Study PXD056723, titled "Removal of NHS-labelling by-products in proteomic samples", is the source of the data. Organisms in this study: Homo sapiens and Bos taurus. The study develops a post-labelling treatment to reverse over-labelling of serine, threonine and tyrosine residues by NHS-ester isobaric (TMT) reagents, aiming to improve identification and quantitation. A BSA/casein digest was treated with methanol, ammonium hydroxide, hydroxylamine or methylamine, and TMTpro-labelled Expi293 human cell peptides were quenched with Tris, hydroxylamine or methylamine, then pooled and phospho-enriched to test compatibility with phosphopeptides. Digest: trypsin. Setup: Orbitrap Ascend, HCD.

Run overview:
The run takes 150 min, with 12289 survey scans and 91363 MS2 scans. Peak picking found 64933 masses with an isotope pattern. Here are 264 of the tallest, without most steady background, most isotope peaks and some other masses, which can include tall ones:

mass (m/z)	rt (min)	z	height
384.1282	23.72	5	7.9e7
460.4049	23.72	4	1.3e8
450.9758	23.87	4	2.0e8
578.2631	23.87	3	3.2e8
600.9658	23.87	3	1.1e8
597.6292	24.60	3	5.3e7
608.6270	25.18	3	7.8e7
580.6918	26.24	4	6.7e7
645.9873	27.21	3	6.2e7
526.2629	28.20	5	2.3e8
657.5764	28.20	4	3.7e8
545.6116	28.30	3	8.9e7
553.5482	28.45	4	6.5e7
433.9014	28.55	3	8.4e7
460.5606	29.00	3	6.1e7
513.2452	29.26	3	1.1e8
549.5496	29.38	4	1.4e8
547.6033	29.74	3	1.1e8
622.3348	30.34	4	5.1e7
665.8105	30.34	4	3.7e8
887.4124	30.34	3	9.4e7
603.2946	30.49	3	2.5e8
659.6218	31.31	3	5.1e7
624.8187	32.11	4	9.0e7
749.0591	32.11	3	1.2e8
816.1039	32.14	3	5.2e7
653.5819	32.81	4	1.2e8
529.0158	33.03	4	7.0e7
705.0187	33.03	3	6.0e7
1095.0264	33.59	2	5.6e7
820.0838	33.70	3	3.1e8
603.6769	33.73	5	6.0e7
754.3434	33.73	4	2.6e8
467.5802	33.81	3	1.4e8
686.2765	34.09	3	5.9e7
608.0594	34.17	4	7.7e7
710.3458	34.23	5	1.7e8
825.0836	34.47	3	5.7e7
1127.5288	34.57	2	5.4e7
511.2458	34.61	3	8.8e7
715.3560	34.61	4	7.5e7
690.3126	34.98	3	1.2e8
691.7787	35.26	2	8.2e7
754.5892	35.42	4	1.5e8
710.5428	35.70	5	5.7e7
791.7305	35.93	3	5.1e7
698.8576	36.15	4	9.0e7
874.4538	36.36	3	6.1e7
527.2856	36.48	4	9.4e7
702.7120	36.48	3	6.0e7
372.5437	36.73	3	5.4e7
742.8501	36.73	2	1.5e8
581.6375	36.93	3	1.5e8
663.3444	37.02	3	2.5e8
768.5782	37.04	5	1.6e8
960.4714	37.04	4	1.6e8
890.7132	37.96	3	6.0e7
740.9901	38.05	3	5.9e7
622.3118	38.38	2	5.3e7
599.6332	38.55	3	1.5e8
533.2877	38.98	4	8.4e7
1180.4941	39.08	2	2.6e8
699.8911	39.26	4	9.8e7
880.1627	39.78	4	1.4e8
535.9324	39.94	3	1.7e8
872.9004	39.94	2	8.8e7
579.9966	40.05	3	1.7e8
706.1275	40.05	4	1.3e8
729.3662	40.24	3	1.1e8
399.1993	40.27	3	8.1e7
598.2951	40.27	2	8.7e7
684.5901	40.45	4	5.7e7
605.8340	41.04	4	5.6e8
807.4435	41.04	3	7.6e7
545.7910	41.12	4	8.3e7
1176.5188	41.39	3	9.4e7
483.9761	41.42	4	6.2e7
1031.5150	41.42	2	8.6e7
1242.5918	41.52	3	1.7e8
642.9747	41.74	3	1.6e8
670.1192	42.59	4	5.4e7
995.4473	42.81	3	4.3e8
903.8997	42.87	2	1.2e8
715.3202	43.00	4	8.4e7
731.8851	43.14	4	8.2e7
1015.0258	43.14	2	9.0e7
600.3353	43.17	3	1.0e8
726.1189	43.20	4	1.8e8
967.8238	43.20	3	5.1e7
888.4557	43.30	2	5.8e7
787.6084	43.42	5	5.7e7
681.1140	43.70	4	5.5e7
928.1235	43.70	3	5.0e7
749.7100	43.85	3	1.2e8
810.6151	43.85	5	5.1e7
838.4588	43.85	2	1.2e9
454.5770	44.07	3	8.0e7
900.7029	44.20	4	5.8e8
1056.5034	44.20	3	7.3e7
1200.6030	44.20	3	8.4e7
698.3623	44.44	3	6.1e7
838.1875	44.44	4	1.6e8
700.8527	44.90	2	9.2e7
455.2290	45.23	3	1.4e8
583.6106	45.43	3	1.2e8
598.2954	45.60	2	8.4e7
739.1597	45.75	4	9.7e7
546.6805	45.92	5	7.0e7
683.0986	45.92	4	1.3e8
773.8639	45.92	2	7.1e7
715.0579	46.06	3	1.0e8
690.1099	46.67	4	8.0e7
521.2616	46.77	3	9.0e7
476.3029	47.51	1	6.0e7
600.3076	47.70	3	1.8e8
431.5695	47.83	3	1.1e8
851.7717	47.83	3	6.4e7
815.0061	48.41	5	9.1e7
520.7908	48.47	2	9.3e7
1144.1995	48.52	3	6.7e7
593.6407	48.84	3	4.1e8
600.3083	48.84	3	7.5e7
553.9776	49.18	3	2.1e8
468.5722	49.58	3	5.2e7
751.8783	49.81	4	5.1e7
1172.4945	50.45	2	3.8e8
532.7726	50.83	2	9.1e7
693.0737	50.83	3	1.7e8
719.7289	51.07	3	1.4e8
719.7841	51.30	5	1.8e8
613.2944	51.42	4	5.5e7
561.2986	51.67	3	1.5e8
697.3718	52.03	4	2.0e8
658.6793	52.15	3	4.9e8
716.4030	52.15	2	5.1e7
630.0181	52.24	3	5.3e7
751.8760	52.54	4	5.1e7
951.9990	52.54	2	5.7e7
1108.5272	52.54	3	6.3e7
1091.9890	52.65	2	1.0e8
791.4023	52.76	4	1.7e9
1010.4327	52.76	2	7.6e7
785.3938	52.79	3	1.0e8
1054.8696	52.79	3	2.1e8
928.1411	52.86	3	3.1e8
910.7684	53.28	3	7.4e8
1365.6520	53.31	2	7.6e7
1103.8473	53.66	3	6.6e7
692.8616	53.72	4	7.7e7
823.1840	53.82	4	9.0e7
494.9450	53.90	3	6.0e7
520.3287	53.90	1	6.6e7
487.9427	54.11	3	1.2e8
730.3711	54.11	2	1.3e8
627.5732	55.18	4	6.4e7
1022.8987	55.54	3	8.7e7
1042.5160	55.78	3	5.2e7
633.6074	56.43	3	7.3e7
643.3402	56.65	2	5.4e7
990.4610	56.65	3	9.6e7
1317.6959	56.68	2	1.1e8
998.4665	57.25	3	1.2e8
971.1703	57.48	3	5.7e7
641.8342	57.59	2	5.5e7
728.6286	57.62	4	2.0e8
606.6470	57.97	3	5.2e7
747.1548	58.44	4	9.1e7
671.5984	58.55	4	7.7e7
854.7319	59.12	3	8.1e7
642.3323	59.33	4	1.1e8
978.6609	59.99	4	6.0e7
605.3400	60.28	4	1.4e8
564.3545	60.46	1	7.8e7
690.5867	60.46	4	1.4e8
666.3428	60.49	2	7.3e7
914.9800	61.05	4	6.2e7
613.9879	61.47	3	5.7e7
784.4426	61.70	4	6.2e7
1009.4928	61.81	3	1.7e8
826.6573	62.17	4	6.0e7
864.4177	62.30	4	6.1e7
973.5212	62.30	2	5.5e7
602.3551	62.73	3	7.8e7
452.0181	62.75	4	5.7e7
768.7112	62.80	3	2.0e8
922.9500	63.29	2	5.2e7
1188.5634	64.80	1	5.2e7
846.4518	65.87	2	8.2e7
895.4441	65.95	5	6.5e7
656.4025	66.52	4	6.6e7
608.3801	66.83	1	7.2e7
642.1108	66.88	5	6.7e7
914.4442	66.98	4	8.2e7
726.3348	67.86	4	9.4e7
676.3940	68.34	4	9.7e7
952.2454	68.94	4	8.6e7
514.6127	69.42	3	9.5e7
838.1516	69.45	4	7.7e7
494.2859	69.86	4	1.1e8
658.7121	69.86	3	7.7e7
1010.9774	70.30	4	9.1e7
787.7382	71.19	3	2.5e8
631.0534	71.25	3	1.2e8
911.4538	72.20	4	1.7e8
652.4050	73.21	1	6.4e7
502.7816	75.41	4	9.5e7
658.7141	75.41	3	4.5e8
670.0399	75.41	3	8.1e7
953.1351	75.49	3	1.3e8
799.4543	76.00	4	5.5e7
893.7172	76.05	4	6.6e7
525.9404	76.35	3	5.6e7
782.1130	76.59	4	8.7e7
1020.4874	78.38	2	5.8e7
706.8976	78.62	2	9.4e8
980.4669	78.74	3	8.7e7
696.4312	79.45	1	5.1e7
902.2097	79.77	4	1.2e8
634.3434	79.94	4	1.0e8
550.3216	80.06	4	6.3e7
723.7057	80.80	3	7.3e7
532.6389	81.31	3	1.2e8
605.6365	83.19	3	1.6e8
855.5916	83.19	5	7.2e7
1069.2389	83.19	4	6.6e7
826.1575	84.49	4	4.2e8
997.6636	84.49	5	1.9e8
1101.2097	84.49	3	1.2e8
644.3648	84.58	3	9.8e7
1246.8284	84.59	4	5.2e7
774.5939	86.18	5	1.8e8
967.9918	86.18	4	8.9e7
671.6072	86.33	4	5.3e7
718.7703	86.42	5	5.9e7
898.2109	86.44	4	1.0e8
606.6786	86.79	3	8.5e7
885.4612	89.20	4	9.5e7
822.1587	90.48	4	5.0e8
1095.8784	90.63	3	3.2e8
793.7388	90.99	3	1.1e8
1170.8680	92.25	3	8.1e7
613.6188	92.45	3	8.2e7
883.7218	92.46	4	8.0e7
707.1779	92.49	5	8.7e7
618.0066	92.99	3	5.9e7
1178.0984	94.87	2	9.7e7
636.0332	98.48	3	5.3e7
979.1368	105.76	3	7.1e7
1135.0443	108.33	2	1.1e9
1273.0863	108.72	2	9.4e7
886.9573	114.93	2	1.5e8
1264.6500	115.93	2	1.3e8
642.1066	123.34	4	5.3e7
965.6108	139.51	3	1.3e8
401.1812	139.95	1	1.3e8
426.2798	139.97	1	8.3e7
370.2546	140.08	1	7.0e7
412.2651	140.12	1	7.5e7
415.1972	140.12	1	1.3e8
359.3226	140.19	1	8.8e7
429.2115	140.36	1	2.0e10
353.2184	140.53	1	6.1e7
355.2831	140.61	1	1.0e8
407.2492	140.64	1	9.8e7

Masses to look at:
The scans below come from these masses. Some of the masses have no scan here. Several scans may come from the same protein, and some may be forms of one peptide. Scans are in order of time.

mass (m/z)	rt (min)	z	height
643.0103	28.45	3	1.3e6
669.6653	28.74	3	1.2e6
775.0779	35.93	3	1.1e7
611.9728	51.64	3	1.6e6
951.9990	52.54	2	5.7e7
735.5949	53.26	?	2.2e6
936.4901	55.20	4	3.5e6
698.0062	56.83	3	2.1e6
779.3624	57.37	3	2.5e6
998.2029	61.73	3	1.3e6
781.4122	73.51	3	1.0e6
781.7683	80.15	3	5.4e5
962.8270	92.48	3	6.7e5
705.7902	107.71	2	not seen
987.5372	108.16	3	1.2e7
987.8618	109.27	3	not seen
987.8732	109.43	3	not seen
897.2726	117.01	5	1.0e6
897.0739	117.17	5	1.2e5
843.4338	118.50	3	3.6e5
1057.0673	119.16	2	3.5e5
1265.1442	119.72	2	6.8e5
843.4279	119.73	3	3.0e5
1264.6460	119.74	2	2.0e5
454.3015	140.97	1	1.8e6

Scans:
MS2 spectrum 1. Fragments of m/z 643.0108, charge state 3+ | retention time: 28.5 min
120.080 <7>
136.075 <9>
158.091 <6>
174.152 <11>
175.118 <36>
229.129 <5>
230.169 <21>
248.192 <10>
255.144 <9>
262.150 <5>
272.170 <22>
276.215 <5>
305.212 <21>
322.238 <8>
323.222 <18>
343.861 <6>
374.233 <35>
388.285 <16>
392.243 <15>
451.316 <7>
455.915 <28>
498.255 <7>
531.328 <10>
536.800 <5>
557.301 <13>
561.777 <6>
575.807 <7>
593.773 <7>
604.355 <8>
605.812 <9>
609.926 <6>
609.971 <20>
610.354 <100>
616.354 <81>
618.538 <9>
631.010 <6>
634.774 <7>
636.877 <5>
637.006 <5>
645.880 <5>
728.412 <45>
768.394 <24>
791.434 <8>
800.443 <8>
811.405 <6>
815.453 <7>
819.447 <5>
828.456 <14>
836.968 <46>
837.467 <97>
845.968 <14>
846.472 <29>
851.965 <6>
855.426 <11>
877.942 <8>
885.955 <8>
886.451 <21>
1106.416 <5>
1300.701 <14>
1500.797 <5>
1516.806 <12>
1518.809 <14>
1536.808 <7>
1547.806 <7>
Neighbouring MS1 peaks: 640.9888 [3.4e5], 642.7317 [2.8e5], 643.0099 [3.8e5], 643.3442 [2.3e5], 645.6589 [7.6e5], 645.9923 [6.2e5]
Fragment matches: y1 +R at 175.118, y2 +P at 272.170, y5 +PST at 557.301, y7 +PN at 768.394, y8 +S at 855.426, y11²⁺ +PAK[TMTpro] at 728.412, b4²⁺ at 536.800, y1-NH3 at 158.091, y2-NH3 at 255.144, b5-H3PO4²⁺ at 531.328, b7-H3PO4²⁺ at 636.877, b9-H2O at 1536.808, precursor-H3PO4³⁺ at 610.354, precursor-H2O³⁺ at 637.006, whole tag at 305.212
Possible sequences:
#1 [TMTpro]-S[Phospho]PAK[TMTpro]SPNPSTPR (0.98)
Source protein: Ribosomal L1 domain-containing protein 1 (RSL1D1, O76021)

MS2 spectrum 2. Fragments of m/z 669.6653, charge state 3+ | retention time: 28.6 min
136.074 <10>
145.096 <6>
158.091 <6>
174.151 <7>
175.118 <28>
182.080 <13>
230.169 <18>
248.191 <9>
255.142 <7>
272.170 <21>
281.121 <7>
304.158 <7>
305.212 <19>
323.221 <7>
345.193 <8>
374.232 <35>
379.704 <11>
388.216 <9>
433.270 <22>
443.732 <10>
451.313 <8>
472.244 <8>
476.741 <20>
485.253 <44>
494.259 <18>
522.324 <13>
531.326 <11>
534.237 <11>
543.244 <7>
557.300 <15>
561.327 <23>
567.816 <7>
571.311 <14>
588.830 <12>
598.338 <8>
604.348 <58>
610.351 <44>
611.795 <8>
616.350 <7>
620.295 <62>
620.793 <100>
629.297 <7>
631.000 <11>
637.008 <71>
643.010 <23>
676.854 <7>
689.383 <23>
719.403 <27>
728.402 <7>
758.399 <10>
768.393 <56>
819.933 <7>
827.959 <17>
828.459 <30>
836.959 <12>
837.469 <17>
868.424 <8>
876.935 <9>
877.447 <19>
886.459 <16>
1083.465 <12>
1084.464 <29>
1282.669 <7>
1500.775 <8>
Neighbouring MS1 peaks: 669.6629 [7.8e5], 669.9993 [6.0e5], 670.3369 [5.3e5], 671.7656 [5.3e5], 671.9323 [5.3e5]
Compared with scan 1, the neutral mass is about 79.96 Da heavier. The peaks in common include scan 1's y1, y2, y5 and y7.
Fragment matches: y1 +R at 175.118, y2 +P at 272.170, y5 +PST at 557.300, y7 +PN at 768.393, b5²⁺ at 620.295, y1-NH3 at 158.091, y2-NH3 at 255.142, y11-H3PO4²⁺ at 719.403, b5-H3PO4²⁺ at 571.311, b7-H3PO4²⁺ at 676.854, precursor-H3PO4³⁺ at 637.008, whole tag at 305.212
Possible sequences:
#1 [TMTpro]-S[Phospho]PAK[TMTpro]S[Phospho]PNPSTPR (0.90)
Source protein: Ribosomal L1 domain-containing protein 1 (RSL1D1, O76021)

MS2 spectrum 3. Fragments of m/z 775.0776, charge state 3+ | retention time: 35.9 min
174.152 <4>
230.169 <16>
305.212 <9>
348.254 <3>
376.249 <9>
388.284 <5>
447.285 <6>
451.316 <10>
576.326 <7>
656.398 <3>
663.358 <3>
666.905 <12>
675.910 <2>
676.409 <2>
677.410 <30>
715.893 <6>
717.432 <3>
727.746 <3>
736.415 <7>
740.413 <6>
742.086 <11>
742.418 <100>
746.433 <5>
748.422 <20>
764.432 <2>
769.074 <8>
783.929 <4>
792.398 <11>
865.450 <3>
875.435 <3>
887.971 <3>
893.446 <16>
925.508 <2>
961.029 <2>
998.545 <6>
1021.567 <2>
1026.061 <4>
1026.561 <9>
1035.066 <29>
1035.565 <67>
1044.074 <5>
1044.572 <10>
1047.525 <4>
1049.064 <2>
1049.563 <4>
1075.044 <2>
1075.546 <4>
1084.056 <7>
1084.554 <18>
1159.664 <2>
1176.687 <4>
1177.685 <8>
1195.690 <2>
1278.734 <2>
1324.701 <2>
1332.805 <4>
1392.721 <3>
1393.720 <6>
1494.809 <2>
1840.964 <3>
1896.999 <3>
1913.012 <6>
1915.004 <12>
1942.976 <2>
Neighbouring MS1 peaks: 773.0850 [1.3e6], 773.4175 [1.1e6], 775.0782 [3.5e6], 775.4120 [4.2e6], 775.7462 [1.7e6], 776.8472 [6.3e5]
Fragment matches: y1 +K[TMTpro] at 451.316, y3 +PE at 677.410, y7²⁺ at 715.893, b1 +[TMTpro]-A at 376.249, b2 +A at 447.285, b3 +E at 576.326, b4 +S at 663.358, b5 +E at 792.398, b6 +T at 893.446, b8 +PG at 1047.525, b9²⁺ +K[TMTpro] at 740.413, y4-H3PO4 at 746.433, y7-H3PO4 at 1332.805, y7-H3PO4²⁺ at 666.905, y8-H3PO4²⁺ at 717.432, y10-H2O²⁺ at 865.450, y12-H3PO4²⁺ at 925.508, b6-H2O at 875.435, b12-H3PO4²⁺ at 887.971, a1 at 348.254, precursor-H3PO4³⁺ at 742.418, precursor-H2O³⁺ at 769.074, whole tag at 305.212
Possible sequences:
#1 [TMTpro]-AAESETPGK[TMTpro]S[Phospho]PEK[TMTpro] (0.99)
Source protein: Ribosomal L1 domain-containing protein 1 (RSL1D1, O76021)

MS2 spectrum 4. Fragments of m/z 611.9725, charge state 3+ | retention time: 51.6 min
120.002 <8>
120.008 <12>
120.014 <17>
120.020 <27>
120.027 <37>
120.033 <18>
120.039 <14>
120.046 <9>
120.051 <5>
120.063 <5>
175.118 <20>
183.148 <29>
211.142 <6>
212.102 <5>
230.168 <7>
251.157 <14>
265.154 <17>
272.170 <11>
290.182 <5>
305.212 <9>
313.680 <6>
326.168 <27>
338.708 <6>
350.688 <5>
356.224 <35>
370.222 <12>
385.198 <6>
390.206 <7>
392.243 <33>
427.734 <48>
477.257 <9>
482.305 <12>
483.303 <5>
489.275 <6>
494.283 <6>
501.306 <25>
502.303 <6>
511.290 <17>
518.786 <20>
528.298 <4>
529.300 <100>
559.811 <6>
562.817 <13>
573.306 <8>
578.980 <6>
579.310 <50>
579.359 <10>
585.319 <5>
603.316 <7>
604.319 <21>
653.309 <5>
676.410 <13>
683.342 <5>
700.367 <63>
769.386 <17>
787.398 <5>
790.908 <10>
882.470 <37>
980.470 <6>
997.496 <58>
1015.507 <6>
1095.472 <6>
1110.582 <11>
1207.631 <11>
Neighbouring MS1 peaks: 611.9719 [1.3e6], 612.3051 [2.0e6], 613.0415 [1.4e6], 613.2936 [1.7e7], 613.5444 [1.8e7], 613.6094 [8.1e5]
Fragment matches: y1 +R at 175.118, y3 +QS at 390.206, y4 +V at 489.275, y5 +N at 603.316, y6 +P at 700.367, y6²⁺ at 350.688, y9 +DLS[Phospho] at 1095.472, y11²⁺ +PL at 653.309, b1 +[TMTpro]-S at 392.243, b2 +H at 529.300, b2²⁺ at 265.154, b3²⁺ +P at 313.680, b4²⁺ +L at 370.222, b5²⁺ +D at 427.734, y6-NH3 at 683.342, y7-H3PO4 at 769.386, y7-H3PO4²⁺ at 385.198, y8-H3PO4 at 882.470, y9-H3PO4 at 997.496, y10-H3PO4 at 1110.582, y11-H3PO4 at 1207.631, y11-H3PO4²⁺ at 604.319, b2-H2O at 511.290, b7-H3PO4²⁺ at 518.786, a2 at 501.306, precursor-H3PO4³⁺ at 579.310, internal-PL-CO at 183.148, internal-PL at 211.142, internal-PN at 212.102, internal-PLD at 326.168, whole tag at 305.212
Possible sequences:
#1 [TMTpro]-SHPLDLS[Phospho]PNVQSR (0.99)
Source protein: Arf-GAP with SH3 domain, ANK repeat and PH domain-containing protein 1 (ASAP1, Q9ULH1)

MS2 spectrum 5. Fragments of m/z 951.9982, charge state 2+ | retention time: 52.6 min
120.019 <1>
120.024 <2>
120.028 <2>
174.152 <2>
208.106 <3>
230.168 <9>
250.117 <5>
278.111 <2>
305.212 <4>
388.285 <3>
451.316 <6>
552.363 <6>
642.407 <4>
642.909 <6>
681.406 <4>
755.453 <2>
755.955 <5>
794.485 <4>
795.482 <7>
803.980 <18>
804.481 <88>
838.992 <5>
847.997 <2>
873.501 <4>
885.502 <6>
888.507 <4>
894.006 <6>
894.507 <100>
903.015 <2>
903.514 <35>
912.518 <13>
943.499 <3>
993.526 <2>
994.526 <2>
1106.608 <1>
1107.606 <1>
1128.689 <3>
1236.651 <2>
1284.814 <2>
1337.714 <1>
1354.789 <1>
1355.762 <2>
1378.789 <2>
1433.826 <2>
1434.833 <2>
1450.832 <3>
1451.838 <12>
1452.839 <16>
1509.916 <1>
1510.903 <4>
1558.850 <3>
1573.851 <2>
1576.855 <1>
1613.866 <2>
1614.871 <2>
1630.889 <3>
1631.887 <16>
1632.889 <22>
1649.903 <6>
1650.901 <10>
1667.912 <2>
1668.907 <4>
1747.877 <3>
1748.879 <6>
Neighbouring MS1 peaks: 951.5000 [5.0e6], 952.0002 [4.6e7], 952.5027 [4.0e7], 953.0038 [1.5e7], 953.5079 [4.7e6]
Fragment matches: y1 +K[TMTpro] at 451.316, y2 +T at 552.363, y3 +E at 681.406, y4 +L at 794.485, y6²⁺ +GK[TMTpro] at 642.407, y8²⁺ +PE at 755.453, y9²⁺ +P at 803.980, precursor-H3PO4²⁺ at 903.015, whole tag at 305.212, y6²⁺ iso1 at 642.909
Possible sequences:
#1 [Acetyl]-SS[Phospho]PPEGK[TMTpro]LETK[TMTpro] (0.60)
#2 [Acetyl]-S[Phospho]SPPEGK[TMTpro]LETK[TMTpro] (0.25)
Source protein: Death-associated protein 1 (DAP, P51397)

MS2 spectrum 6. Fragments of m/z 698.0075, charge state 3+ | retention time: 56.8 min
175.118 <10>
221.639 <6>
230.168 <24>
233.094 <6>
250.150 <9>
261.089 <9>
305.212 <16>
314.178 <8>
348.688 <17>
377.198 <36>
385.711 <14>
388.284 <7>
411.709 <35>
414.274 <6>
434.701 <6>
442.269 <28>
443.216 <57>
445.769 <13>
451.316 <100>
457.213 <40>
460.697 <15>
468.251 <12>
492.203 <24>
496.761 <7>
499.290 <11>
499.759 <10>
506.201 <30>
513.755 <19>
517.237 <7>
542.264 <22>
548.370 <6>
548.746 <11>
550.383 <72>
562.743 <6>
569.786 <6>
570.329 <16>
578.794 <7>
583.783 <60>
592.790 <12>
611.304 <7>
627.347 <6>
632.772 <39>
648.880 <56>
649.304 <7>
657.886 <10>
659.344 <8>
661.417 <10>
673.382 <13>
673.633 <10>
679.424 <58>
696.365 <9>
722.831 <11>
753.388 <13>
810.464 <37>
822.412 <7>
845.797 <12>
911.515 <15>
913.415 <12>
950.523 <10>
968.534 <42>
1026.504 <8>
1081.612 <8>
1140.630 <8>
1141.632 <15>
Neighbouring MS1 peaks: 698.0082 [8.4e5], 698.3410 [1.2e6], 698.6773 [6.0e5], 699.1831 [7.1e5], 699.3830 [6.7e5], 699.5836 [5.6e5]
Fragment matches: y1 +K[TMTpro] at 451.316, y2 +V at 550.383, y3 +E at 679.424, y4 +M at 810.464, y5 +T at 911.515, y6 +G at 968.534, y7 +L at 1081.612, b1 +[TMTpro]-H at 442.269, b1²⁺ at 221.639, b2 +G at 499.290, b2²⁺ at 250.150, b3 +A at 570.329, b4 +G at 627.347, b4²⁺ at 314.178, b7²⁺ +S[Phospho]GC[Carbamidomethyl] at 506.201, b8²⁺ +L at 562.743, y3-H2O at 661.417, y6-H2O at 950.523, b5-H3PO4 at 696.365, b5-H3PO4²⁺ at 348.688, b6-H3PO4 at 753.388, b6-H3PO4²⁺ at 377.198, b7-H3PO4 at 913.415, b7-H3PO4²⁺ at 457.213, b8-H3PO4 at 1026.504, b8-H3PO4²⁺ at 513.755, b9-H3PO4²⁺ at 542.264, b10-H3PO4²⁺ at 592.790, b10-H2O²⁺ at 632.772, b12-H3PO4²⁺ at 722.831, a1 at 414.274, internal-TM at 233.094, internal-ME at 261.089, whole tag at 305.212
Possible sequences:
#1 [TMTpro]-HGAGS[Phospho]GC[Carbamidomethyl]LGTMEVK[TMTpro] (0.99)
Source protein: Partitioning defective 6 homolog beta (PARD6B, Q9BYG5)

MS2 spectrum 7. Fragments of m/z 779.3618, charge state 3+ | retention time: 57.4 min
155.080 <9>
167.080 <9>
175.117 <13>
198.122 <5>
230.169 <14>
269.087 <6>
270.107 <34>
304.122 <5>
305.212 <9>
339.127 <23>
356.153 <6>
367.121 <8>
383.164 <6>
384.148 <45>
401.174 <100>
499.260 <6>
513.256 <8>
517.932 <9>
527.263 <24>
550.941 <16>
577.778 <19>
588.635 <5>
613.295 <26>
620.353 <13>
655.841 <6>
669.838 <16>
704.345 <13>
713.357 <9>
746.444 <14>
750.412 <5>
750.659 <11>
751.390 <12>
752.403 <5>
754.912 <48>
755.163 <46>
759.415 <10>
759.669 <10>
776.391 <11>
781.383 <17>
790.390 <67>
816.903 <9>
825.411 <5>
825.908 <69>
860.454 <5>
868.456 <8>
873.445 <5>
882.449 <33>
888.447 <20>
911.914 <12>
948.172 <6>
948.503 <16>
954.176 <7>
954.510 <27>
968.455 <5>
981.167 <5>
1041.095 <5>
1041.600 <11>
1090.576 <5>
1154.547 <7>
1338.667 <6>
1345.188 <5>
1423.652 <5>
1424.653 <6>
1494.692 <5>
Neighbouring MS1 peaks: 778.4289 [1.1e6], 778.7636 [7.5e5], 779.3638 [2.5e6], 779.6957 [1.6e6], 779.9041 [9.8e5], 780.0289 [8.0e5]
Fragment matches: y13²⁺ at 781.383, y14²⁺ +A at 816.903, b3 +[TMTpro]-HM[Oxidation]D at 704.345
Possible sequences:
#1 [TMTpro]-HM[Oxidation]DAHRSGSYRPNNMSR (0.40)
#2 [TMTpro]-ANSLVMQPIS[Phospho]QS[Phospho]QAEIR (0.10)

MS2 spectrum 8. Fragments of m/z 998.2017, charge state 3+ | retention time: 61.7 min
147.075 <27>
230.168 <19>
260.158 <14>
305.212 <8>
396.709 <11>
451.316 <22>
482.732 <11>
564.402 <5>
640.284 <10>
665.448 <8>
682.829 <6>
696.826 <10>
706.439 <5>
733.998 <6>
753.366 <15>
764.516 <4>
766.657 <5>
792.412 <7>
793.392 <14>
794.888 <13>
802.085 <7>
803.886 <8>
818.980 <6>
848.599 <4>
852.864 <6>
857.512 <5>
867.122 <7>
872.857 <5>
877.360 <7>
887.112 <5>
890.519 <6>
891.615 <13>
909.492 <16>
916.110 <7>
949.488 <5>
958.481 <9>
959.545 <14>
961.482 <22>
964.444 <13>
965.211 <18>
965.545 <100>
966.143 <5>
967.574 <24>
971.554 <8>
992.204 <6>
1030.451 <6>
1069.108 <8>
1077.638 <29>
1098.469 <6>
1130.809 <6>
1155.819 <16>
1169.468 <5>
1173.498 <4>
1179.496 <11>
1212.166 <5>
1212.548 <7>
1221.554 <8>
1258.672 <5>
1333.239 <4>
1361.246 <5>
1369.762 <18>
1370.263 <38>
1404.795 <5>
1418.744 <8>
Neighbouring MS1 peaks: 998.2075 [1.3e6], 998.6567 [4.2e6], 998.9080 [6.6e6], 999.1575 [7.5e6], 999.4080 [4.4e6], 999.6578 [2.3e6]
Fragment matches: y1 +K[TMTpro] at 451.316, y2 +L at 564.402, y3 +T at 665.448, y4 +V at 764.516, y7 +PSE at 1077.638, y10 +AQQ at 1404.795, y12²⁺ +PK[TMTpro] at 967.574, b5 at 793.392, b12²⁺ at 958.481, b7-H3PO4 at 961.482, b12-H3PO4²⁺ at 909.492, b12-H2O²⁺ at 949.488, precursor-H3PO4³⁺ at 965.545, precursor-H2O³⁺ at 992.204, internal-PK[TMTpro]AQQ at 857.512, whole tag at 305.212
Possible sequences:
#1 [TMTpro]-SQTGDVS[Phospho]PK[TMTpro]AQQPSEVTLK[TMTpro] (0.90)
Source protein: Arf-GAP with SH3 domain, ANK repeat and PH domain-containing protein 1 (ASAP1, Q9ULH1)

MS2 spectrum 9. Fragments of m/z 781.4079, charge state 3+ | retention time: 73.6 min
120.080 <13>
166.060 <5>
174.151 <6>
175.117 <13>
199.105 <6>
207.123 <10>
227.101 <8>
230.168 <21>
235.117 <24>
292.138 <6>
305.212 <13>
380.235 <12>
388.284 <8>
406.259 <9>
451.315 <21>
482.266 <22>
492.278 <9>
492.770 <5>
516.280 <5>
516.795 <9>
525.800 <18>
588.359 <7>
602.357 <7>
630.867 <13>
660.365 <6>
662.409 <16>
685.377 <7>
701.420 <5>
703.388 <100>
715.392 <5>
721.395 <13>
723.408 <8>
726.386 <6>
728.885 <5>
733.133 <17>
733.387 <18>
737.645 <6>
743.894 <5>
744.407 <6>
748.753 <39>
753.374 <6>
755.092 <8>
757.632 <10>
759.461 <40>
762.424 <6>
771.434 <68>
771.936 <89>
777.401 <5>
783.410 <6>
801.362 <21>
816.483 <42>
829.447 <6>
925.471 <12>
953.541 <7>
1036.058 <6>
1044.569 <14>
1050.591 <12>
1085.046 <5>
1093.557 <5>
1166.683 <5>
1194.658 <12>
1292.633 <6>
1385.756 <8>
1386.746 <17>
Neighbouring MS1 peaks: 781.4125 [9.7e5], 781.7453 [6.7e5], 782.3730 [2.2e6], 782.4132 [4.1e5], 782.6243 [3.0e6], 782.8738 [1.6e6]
Fragment matches: y1 +K[TMTpro] at 451.315, y3 +PN at 662.409, y4 +P at 759.461, y4²⁺ at 380.235, y5 +G at 816.483, y6 +H at 953.541, y7 +P at 1050.591, y7²⁺ at 525.800, y9²⁺ +PL at 630.867, y12²⁺ +PPS at 771.434, b1 +[TMTpro]-T at 406.259, b4 +LS[Phospho]D at 801.362, b9 at 1292.633, y12-H2O²⁺ at 762.424, b3-H3PO4 at 588.359, b4-H3PO4 at 703.388, b9-H3PO4 at 1194.658, precursor-H3PO4³⁺ at 748.753, internal-PH-CO at 207.123, internal-PH at 235.117, internal-PHG at 292.138, internal-PPSPL at 492.278, whole tag at 305.212, y12²⁺ iso1 at 771.936
Possible sequences:
#1 [TMTpro]-TLS[Phospho]DPPSPLPHGPPNK[TMTpro] (0.90)
#2 [TMTpro]-TLSDPPS[Phospho]PLPHGPPNK[TMTpro] (0.05)
Source protein: Arf-GAP with SH3 domain, ANK repeat and PH domain-containing protein 1 (ASAP1, Q9ULH1)

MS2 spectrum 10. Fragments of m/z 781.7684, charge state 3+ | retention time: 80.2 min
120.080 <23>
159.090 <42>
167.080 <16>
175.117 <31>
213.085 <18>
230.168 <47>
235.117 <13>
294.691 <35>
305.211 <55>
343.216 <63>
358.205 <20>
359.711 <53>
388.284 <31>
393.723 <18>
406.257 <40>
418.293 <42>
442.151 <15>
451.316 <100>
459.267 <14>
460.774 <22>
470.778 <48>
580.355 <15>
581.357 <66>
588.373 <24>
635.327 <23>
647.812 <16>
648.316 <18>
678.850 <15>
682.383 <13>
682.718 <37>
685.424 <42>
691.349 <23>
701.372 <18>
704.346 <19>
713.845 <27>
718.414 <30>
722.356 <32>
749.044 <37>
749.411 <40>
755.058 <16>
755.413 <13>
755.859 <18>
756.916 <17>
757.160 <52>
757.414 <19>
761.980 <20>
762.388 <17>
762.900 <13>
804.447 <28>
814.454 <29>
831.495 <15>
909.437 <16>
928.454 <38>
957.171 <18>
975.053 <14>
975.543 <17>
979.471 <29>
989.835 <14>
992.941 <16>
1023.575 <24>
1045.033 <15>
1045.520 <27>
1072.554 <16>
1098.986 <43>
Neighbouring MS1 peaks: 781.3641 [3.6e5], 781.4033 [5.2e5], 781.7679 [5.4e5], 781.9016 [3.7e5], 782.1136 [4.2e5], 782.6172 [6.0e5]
Fragment matches: y1 +K[TMTpro] at 451.316, y2 +H at 588.373, y2²⁺ at 294.691, y5 +SVG at 831.495, y11²⁺ at 757.414, b1 +[TMTpro]-I at 418.293, whole tag at 305.211
Possible sequences:
#1 [TMTpro]-INSNPNPLVQMSVGHK[TMTpro] (0.90)
Source protein: Extended synaptotagmin-2 (ESYT2, A0AAA9SS32, Bos taurus)

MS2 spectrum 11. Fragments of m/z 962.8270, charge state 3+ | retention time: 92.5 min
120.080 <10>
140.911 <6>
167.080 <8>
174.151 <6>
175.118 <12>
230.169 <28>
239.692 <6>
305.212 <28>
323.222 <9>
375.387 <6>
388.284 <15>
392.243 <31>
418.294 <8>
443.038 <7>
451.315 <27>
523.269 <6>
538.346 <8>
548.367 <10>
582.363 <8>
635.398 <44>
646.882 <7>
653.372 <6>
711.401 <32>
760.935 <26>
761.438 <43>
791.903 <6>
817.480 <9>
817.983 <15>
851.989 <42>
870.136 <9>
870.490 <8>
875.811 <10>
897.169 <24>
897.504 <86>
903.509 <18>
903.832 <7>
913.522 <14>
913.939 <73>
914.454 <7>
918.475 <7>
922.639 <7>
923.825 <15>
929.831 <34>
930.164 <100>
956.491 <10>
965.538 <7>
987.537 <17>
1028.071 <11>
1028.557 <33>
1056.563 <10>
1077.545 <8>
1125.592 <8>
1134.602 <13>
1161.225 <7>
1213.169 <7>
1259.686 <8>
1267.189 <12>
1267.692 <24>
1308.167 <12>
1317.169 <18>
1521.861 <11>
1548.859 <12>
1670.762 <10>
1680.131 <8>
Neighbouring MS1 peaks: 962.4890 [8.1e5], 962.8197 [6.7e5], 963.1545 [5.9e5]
Fragment matches: nothing assigned
Possible sequences: no peptide assigned

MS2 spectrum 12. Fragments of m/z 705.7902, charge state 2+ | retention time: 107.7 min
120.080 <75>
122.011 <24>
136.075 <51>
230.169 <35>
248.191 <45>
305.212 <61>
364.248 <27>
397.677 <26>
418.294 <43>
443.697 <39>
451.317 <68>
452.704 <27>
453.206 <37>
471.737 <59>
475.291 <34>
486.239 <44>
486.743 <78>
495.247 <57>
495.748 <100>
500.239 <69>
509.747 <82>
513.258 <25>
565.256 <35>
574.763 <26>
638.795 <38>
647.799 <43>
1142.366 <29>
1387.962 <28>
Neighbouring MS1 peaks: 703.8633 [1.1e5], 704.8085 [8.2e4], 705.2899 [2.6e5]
Fragment matches: nothing assigned
Possible sequences: no reliable match

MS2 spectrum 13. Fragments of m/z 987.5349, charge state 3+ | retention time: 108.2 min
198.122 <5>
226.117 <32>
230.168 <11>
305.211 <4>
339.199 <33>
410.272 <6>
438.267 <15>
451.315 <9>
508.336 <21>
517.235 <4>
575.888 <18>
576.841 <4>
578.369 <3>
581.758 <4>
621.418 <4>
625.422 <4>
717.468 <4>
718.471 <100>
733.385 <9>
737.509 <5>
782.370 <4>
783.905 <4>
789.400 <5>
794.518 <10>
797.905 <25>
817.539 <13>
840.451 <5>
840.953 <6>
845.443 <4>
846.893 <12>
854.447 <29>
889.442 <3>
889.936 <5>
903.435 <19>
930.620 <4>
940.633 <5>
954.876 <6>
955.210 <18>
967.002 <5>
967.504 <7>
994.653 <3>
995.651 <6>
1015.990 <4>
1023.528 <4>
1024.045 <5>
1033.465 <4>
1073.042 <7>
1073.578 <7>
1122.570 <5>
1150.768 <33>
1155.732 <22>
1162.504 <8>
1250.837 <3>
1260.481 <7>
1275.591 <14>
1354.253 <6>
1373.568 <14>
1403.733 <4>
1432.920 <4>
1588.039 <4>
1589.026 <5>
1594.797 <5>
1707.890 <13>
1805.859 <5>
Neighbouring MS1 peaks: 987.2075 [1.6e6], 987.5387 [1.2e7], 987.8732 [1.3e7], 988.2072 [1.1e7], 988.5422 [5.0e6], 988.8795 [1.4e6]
Fragment matches: y1 +K[TMTpro] at 451.315, y3 +GK[TMTpro] at 940.633, y5 +PI at 1150.768, y5²⁺ at 575.888, y6²⁺ +V at 625.422, y9 +PQL at 1588.039, y9²⁺ at 794.518, b8 at 1260.481, b9 +I at 1373.568, b5-H3PO4 at 789.400, b7-H3PO4 at 1033.465, b8-H3PO4 at 1162.504, b9-H3PO4 at 1275.591, precursor-H3PO4³⁺ at 954.876, internal-IPQ at 339.199, internal-PQLV at 438.267, whole tag at 305.211, precursor-H3PO4³⁺ iso1 at 955.210
Possible sequences:
#1 [TMTpro]-ATNES[Phospho]EDEIPQLVPIGK[TMTpro]K[TMTpro] (0.80)
#2 [TMTpro]-AT[Phospho]NESEDEIPQLVPIGK[TMTpro]K[TMTpro] (0.10)
Source protein: Ribosomal L1 domain-containing protein 1 (RSL1D1, O76021)

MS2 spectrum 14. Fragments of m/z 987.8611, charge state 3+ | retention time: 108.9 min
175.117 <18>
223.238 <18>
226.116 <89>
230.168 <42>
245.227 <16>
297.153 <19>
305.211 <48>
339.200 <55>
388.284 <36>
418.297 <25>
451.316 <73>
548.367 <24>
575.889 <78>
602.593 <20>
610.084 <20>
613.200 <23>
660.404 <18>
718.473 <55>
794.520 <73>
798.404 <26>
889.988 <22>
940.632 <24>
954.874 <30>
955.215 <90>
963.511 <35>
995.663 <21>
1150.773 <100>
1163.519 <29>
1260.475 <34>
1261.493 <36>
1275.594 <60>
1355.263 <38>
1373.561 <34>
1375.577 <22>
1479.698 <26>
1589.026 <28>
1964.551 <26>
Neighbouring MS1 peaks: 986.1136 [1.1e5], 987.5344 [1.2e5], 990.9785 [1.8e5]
Fragment matches: y1 +K[TMTpro] at 451.316, y3 +GK[TMTpro] at 940.632, y5 +PI at 1150.773, y5²⁺ at 575.889, y9²⁺ at 794.520, b8 at 1260.475, b9 +I at 1373.561, b9-H3PO4 at 1275.594, precursor-H3PO4³⁺ at 954.874, internal-IPQ at 339.200, whole tag at 305.211, precursor-H3PO4³⁺ iso1 at 955.215
Possible sequences:
#1 [TMTpro]-ATNES[Phospho]EDEIPQLVPIGK[TMTpro]K[TMTpro] with an M+1 precursor (0.55)
#2 [TMTpro]-AT[Phospho]NESEDEIPQLVPIGK[TMTpro]K[TMTpro] with an M+1 precursor (0.20)
Source protein: Ribosomal L1 domain-containing protein 1 (RSL1D1, O76021), if the peptide is right

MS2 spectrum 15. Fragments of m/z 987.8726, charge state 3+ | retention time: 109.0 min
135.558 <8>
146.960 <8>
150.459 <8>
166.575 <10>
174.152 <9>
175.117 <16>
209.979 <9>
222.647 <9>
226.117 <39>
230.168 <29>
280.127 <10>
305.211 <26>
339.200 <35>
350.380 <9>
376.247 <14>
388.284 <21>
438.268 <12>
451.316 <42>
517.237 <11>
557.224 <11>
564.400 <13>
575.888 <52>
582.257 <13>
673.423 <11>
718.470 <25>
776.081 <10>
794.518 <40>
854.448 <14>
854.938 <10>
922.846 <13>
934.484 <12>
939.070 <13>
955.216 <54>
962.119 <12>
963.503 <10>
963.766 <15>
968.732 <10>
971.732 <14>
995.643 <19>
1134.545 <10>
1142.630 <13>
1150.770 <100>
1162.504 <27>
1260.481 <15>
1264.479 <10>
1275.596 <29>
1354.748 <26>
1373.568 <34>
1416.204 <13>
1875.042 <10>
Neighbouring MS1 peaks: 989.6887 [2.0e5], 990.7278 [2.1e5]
Fragment matches: y1 +K[TMTpro] at 451.316, y5 at 1150.770, y5²⁺ at 575.888, y9²⁺ at 794.518, b1 +[TMTpro]-A at 376.247, b8 at 1260.481, b9 +I at 1373.568, b8-H3PO4 at 1162.504, b9-H3PO4 at 1275.596, internal-IPQ at 339.200, internal-PQLV at 438.268, whole tag at 305.211
Possible sequences:
#1 [TMTpro]-ATNES[Phospho]EDEIPQLVPIGK[TMTpro]K[TMTpro] with an M+1 precursor (0.65)
#2 [TMTpro]-AT[Phospho]NESEDEIPQLVPIGK[TMTpro]K[TMTpro] with an M+1 precursor (0.20)
Source protein: Ribosomal L1 domain-containing protein 1 (RSL1D1, O76021)

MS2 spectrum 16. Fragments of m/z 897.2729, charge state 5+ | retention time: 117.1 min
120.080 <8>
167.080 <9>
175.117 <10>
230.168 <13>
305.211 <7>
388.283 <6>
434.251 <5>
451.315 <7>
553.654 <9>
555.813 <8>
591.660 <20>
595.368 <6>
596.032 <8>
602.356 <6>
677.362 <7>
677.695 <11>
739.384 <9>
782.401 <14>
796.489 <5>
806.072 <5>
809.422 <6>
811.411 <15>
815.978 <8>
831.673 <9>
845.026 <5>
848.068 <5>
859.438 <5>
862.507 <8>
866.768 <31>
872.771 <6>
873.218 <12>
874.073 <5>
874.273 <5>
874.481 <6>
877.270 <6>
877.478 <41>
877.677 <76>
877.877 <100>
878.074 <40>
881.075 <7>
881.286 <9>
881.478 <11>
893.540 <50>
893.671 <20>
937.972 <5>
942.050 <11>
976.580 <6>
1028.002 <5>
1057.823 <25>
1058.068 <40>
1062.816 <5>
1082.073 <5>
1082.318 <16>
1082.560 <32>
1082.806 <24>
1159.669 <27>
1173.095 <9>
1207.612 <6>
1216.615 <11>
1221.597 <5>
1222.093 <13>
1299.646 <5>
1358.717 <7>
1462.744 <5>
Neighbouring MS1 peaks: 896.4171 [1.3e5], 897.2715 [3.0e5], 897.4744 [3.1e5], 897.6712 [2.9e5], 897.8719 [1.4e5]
Fragment matches: y1 +R at 175.117, y6 at 602.356, y8 +FI at 862.507, y11 +PTV at 1159.669, y12²⁺ +K[TMTpro] at 796.489, y14²⁺ +PP at 893.540, y14³⁺ at 596.032, b1 +[TMTpro]-E at 434.251, b4²⁺ +EK[TMTpro]D at 555.813, b7³⁺ +K[TMTpro]DD at 591.660, b9³⁺ +QE at 677.362, b10³⁺ +W at 739.384, b11²⁺ +E at 1173.095, b11³⁺ at 782.401, b12²⁺ +S at 1216.615, b12³⁺ at 811.411, y16-H3PO4²⁺ at 976.580, b12-H2O²⁺ at 1207.612, b14-H3PO4²⁺ at 1299.646, precursor-H3PO4⁵⁺ at 877.478, precursor-NH3⁵⁺ at 893.671, immonium F at 120.080, whole tag at 305.211, b9³⁺ iso1 at 677.695, precursor-H3PO4⁵⁺ iso1 at 877.677, precursor-H3PO4⁵⁺ iso2 at 877.877, precursor-H3PO4⁵⁺ iso3 at 878.074
Possible sequences:
#1 [TMTpro]-EEK[TMTpro]DK[TMTpro]DDQEWESPS[Phospho]PPK[TMTpro]PTVFISGVIAR with an M+1 precursor (0.90)
#2 [TMTpro]-EEK[TMTpro]DK[TMTpro]DDQEWES[Phospho]PSPPK[TMTpro]PTVFISGVIAR with an M+1 precursor (0.10)
Source protein: Death-associated protein 1 (DAP, P51397)

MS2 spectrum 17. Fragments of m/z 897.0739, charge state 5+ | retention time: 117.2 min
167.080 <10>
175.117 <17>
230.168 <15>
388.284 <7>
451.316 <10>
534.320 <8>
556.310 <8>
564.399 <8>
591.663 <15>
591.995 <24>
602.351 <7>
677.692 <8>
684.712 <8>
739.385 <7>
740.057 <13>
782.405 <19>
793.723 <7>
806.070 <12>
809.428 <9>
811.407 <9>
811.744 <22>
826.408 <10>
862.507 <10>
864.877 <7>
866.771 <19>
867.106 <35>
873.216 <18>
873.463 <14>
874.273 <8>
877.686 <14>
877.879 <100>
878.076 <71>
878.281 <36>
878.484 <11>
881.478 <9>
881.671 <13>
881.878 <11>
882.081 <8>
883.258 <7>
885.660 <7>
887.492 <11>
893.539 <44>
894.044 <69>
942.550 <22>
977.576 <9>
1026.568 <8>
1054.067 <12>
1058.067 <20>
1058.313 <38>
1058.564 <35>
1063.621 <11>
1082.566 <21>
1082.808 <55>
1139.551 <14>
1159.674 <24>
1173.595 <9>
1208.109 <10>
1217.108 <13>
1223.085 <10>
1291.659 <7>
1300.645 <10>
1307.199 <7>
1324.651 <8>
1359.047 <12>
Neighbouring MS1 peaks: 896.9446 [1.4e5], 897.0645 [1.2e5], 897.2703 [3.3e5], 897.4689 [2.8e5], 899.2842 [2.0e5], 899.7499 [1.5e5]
Fragment matches: y1 +R at 175.117, y6 at 602.351, y8 +FI at 862.507, y11 +PTV at 1159.674, y14²⁺ +PPK[TMTpro] at 893.539, b7³⁺ at 591.663, b10³⁺ +QEW at 739.385, b11³⁺ +E at 782.405, b12³⁺ +S at 811.407, b3-H2O at 977.576, b7-NH3²⁺ at 878.484, b12-NH3²⁺ at 1208.109, b7³⁺ iso1 at 591.995, b12³⁺ iso1 at 811.744, y14²⁺ iso1 at 894.044
Possible sequences:
#1 [TMTpro]-EEK[TMTpro]DK[TMTpro]DDQEWESPS[Phospho]PPK[TMTpro]PTVFISGVIAR (0.50)
#2 [TMTpro]-EEK[TMTpro]DK[TMTpro]DDQEWES[Phospho]PSPPK[TMTpro]PTVFISGVIAR (0.40)
Source protein: Death-associated protein 1 (DAP, P51397)

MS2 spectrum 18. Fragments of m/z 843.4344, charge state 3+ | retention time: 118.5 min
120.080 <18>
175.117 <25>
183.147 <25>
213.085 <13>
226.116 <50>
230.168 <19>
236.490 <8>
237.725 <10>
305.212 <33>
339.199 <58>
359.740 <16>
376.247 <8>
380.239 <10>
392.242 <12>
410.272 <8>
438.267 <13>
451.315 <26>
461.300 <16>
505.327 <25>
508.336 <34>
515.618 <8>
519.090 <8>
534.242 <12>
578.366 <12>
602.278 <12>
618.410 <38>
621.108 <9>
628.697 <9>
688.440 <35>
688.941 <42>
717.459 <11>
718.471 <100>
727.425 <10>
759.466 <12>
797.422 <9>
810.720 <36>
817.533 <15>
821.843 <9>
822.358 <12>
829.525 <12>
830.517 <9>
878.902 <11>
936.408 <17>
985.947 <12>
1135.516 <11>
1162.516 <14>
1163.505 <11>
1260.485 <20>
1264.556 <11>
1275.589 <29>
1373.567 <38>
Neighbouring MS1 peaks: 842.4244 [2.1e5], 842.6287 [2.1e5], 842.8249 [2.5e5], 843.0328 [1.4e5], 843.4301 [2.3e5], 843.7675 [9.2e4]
Fragment matches: y1 +K[TMTpro] at 451.315, y2 +G at 508.336, y4 +PI at 718.471, y4²⁺ at 359.740, y5 +V at 817.533, y8²⁺ +PQL at 578.366, b1 +[TMTpro]-A at 376.247, b8 at 1260.485, b9 +I at 1373.567, b8-H3PO4 at 1162.516, b9-H3PO4 at 1275.589, internal-IPQ at 339.199, internal-PQLV at 438.267, whole tag at 305.212
Possible sequences:
#1 [TMTpro]-ATNES[Phospho]EDEIPQLVPIGK[TMTpro] (0.75)
#2 [TMTpro]-AT[Phospho]NESEDEIPQLVPIGK[TMTpro] (0.15)
Source protein: Ribosomal L1 domain-containing protein 1 (RSL1D1, O76021)

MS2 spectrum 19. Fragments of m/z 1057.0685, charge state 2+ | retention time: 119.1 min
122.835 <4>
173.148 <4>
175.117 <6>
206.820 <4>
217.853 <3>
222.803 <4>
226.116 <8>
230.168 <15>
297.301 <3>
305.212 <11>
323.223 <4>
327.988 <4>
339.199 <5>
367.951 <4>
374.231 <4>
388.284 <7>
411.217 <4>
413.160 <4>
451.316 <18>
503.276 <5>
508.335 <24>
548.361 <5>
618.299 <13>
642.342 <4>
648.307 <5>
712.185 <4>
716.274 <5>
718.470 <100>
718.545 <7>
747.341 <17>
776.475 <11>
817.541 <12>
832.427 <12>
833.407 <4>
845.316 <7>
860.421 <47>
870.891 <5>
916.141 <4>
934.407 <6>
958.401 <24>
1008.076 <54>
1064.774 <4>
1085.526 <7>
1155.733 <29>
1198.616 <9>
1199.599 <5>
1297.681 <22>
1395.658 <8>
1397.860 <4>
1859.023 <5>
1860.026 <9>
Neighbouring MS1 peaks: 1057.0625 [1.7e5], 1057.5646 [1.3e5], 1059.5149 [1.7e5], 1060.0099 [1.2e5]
Fragment matches: y1 +K[TMTpro] at 451.316, y2 +G at 508.335, y4 +PI at 718.470, y5 +V at 817.541, y8 +PQL at 1155.733, y10 +EI at 1397.860, b3 +[TMTpro]-S[Phospho]ED at 716.274, b4 +E at 845.316, b5 +I at 958.401, b9 at 1395.658, b2-H3PO4 at 503.276, b3-H3PO4 at 618.299, b4-H3PO4 at 747.341, b5-H3PO4 at 860.421, b7-H3PO4 at 1085.526, b8-H3PO4 at 1198.616, b9-H3PO4 at 1297.681, precursor-H3PO4²⁺ at 1008.076, internal-PQ at 226.116, internal-IPQ at 339.199, whole tag at 305.212
Possible sequences:
#1 [TMTpro]-S[Phospho]EDEIPQLVPIGK[TMTpro] (0.99)
Source protein: Ribosomal L1 domain-containing protein 1 (RSL1D1, O76021)

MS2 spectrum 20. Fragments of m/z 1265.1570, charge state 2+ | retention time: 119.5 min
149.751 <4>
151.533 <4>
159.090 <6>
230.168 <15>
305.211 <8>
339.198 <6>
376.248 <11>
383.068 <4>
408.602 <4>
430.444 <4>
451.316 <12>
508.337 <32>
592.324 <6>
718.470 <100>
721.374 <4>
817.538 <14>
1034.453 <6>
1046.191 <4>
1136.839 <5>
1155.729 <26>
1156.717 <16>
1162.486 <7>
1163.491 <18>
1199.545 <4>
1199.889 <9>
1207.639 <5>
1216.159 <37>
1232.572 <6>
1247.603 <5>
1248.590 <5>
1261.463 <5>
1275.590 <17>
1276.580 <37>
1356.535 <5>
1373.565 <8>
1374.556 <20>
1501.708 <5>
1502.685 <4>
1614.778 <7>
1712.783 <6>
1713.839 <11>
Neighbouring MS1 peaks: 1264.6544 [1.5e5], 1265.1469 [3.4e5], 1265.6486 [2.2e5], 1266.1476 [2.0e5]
Compared with scan 19, this peptide measures about 416.18 Da heavier. Recurring here: scan 19's y1, y2, y4, y5 and y8. Shifted by that mass: scan 19's b5 to 1374.556 (b9 here).
Fragment matches: y1 +K[TMTpro] at 451.316, y2 +G at 508.337, y4 +PI at 718.470, y5 +V at 817.538, y8 +PQL at 1155.729, b1 +[TMTpro]-A at 376.248, b8 at 1261.463, b9 +I at 1374.556, b7-H3PO4 at 1034.453, b8-H3PO4 at 1163.491, b9-H3PO4 at 1276.580, b9-H2O at 1356.535, b12-H3PO4 at 1614.778, b13-H3PO4 at 1713.839, precursor-H3PO4²⁺ at 1216.159, internal-IPQ at 339.198, whole tag at 305.211
Possible sequences:
#1 [TMTpro]-AT[Phospho]N[Deamidated]ESEDEIPQLVPIGK[TMTpro] (0.85)
Source protein: Ribosomal L1 domain-containing protein 1 (RSL1D1, O76021)

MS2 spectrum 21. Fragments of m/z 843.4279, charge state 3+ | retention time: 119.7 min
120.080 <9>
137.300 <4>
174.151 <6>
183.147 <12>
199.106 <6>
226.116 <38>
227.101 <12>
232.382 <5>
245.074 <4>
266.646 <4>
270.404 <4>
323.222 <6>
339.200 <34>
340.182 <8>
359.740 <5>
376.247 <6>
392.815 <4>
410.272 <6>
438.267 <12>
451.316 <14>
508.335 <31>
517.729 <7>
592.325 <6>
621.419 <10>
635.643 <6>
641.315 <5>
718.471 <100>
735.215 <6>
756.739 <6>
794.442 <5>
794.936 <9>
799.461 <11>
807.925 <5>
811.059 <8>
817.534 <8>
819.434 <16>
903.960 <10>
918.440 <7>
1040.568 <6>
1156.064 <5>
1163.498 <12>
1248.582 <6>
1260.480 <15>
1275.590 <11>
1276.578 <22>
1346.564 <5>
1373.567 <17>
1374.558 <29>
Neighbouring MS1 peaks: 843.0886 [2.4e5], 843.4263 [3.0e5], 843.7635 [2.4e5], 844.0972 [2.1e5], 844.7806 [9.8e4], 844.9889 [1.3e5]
Relative to scan 20, the neutral mass is about 1.04 Da lighter. Shared peaks include scan 20's b1, y1, y2, y4 and y5.
Fragment matches: y1 +K[TMTpro] at 451.316, y2 +G at 508.335, y3 +I at 621.419, y4 +P at 718.471, y4²⁺ at 359.740, y5 +V at 817.534, b1 +[TMTpro]-A at 376.247, b8 at 1260.480, b9 +I at 1373.567, b6-H3PO4 at 918.440, b9-H3PO4 at 1275.590, internal-IPQ at 339.200, internal-EIP at 340.182, internal-PQLV at 438.267
Possible sequences:
#1 [TMTpro]-ATNES[Phospho]EDEIPQLVPIGK[TMTpro] (0.70)
#2 [TMTpro]-AT[Phospho]NESEDEIPQLVPIGK[TMTpro] (0.20)
Source protein: Ribosomal L1 domain-containing protein 1 (RSL1D1, O76021)

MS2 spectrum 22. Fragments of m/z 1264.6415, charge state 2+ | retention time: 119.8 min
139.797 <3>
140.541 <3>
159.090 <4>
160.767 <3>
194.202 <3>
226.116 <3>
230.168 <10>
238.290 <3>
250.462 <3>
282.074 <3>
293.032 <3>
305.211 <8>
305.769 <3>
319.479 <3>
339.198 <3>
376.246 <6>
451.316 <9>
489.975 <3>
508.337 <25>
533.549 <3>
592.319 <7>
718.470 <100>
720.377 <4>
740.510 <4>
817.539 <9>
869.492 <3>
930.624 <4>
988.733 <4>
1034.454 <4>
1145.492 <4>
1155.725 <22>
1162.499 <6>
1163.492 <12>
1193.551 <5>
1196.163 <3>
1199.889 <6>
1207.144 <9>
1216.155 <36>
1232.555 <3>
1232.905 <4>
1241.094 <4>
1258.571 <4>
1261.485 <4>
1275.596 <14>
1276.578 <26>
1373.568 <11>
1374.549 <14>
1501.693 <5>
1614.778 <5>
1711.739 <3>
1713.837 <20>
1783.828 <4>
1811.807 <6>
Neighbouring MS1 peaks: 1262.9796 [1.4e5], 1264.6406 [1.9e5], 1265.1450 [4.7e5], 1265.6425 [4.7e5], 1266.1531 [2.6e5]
Compared with scan 20, this peptide measures about 1.03 Da lighter. Recurring here: scan 20's b1, y1, y2, y4, y5 and y8.
Fragment matches: y1 +K[TMTpro] at 451.316, y2 +G at 508.337, y4 +PI at 718.470, y5 +V at 817.539, y6 +L at 930.624, y8 +PQ at 1155.725, b1 +[TMTpro]-A at 376.246, b4 +TNE at 720.377, b9 at 1373.568, b8-H3PO4 at 1162.499, b9-H3PO4 at 1275.596, internal-PQ at 226.116, internal-IPQ at 339.198, whole tag at 305.211
Possible sequences:
#1 [TMTpro]-ATNES[Phospho]EDEIPQLVPIGK[TMTpro] (0.99)
Source protein: Ribosomal L1 domain-containing protein 1 (RSL1D1, O76021)

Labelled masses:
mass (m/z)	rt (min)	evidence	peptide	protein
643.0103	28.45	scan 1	[TMTpro]-S[Phospho]PAK[TMTpro]SPNPSTPR	RSL1D1
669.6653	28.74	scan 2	[TMTpro]-S[Phospho]PAK[TMTpro]S[Phospho]PNPSTPR	RSL1D1
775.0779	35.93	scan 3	[TMTpro]-AAESETPGK[TMTpro]S[Phospho]PEK[TMTpro]	RSL1D1
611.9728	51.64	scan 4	[TMTpro]-SHPLDLS[Phospho]PNVQSR	ASAP1
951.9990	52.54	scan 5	[Acetyl]-SS[Phospho]PPEGK[TMTpro]LETK[TMTpro] (site uncertain)	DAP
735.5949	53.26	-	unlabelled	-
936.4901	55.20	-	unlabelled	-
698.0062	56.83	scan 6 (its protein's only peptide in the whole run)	[TMTpro]-HGAGS[Phospho]GC[Carbamidomethyl]LGTMEVK[TMTpro]	PARD6B (rests on one peptide)
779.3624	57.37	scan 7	[TMTpro]-HM[Oxidation]DAHRSGSYRPNNMSR (only a guess)	-
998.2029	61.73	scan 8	[TMTpro]-SQTGDVS[Phospho]PK[TMTpro]AQQPSEVTLK[TMTpro]	ASAP1
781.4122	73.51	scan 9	[TMTpro]-TLS[Phospho]DPPSPLPHGPPNK[TMTpro] (site uncertain)	ASAP1
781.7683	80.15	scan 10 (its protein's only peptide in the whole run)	[TMTpro]-INSNPNPLVQMSVGHK[TMTpro]	ESYT2 (rests on one peptide)
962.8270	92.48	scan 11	unlabelled	-
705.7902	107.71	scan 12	unlabelled	-
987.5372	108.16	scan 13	[TMTpro]-ATNES[Phospho]EDEIPQLVPIGK[TMTpro]K[TMTpro] (site uncertain)	RSL1D1
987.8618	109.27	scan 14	[TMTpro]-ATNES[Phospho]EDEIPQLVPIGK[TMTpro]K[TMTpro] with an M+1 precursor (uncertain)	RSL1D1, if the peptide is right
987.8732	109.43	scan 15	[TMTpro]-ATNES[Phospho]EDEIPQLVPIGK[TMTpro]K[TMTpro] with an M+1 precursor (site uncertain)	RSL1D1
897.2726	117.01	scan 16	[TMTpro]-EEK[TMTpro]DK[TMTpro]DDQEWESPS[Phospho]PPK[TMTpro]PTVFISGVIAR with an M+1 precursor (site uncertain)	DAP
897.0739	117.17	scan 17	[TMTpro]-EEK[TMTpro]DK[TMTpro]DDQEWESPS[Phospho]PPK[TMTpro]PTVFISGVIAR (site uncertain)	DAP
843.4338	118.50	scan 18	[TMTpro]-ATNES[Phospho]EDEIPQLVPIGK[TMTpro] (site uncertain)	RSL1D1
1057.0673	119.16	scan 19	[TMTpro]-S[Phospho]EDEIPQLVPIGK[TMTpro]	RSL1D1
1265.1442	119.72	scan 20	[TMTpro]-AT[Phospho]N[Deamidated]ESEDEIPQLVPIGK[TMTpro]	RSL1D1
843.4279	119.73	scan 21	[TMTpro]-ATNES[Phospho]EDEIPQLVPIGK[TMTpro] (site uncertain)	RSL1D1
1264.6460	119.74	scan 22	[TMTpro]-ATNES[Phospho]EDEIPQLVPIGK[TMTpro]	RSL1D1
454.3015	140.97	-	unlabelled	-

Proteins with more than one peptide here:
- Scans 1, 2, 3, 13, 15, 18, 19, 20, 21 and 22: 5 peptides of Ribosomal L1 domain-containing protein 1 (RSL1D1, O76021). These scans cover residues 357-374, 392-403 and 418-430 of its 490 residues. Scan 14 may belong here too.
- Scans 4, 8 and 9: 3 peptides of Arf-GAP with SH3 domain, ANK repeat and PH domain-containing protein 1 (ASAP1, Q9ULH1). These scans cover residues 837-852 and 1002-1033 of its 1129 residues.
- Scans 5, 16 and 17: 2 peptides of Death-associated protein 1 (DAP, P51397). These scans cover residues 2-12 and 38-65 of its 102 residues.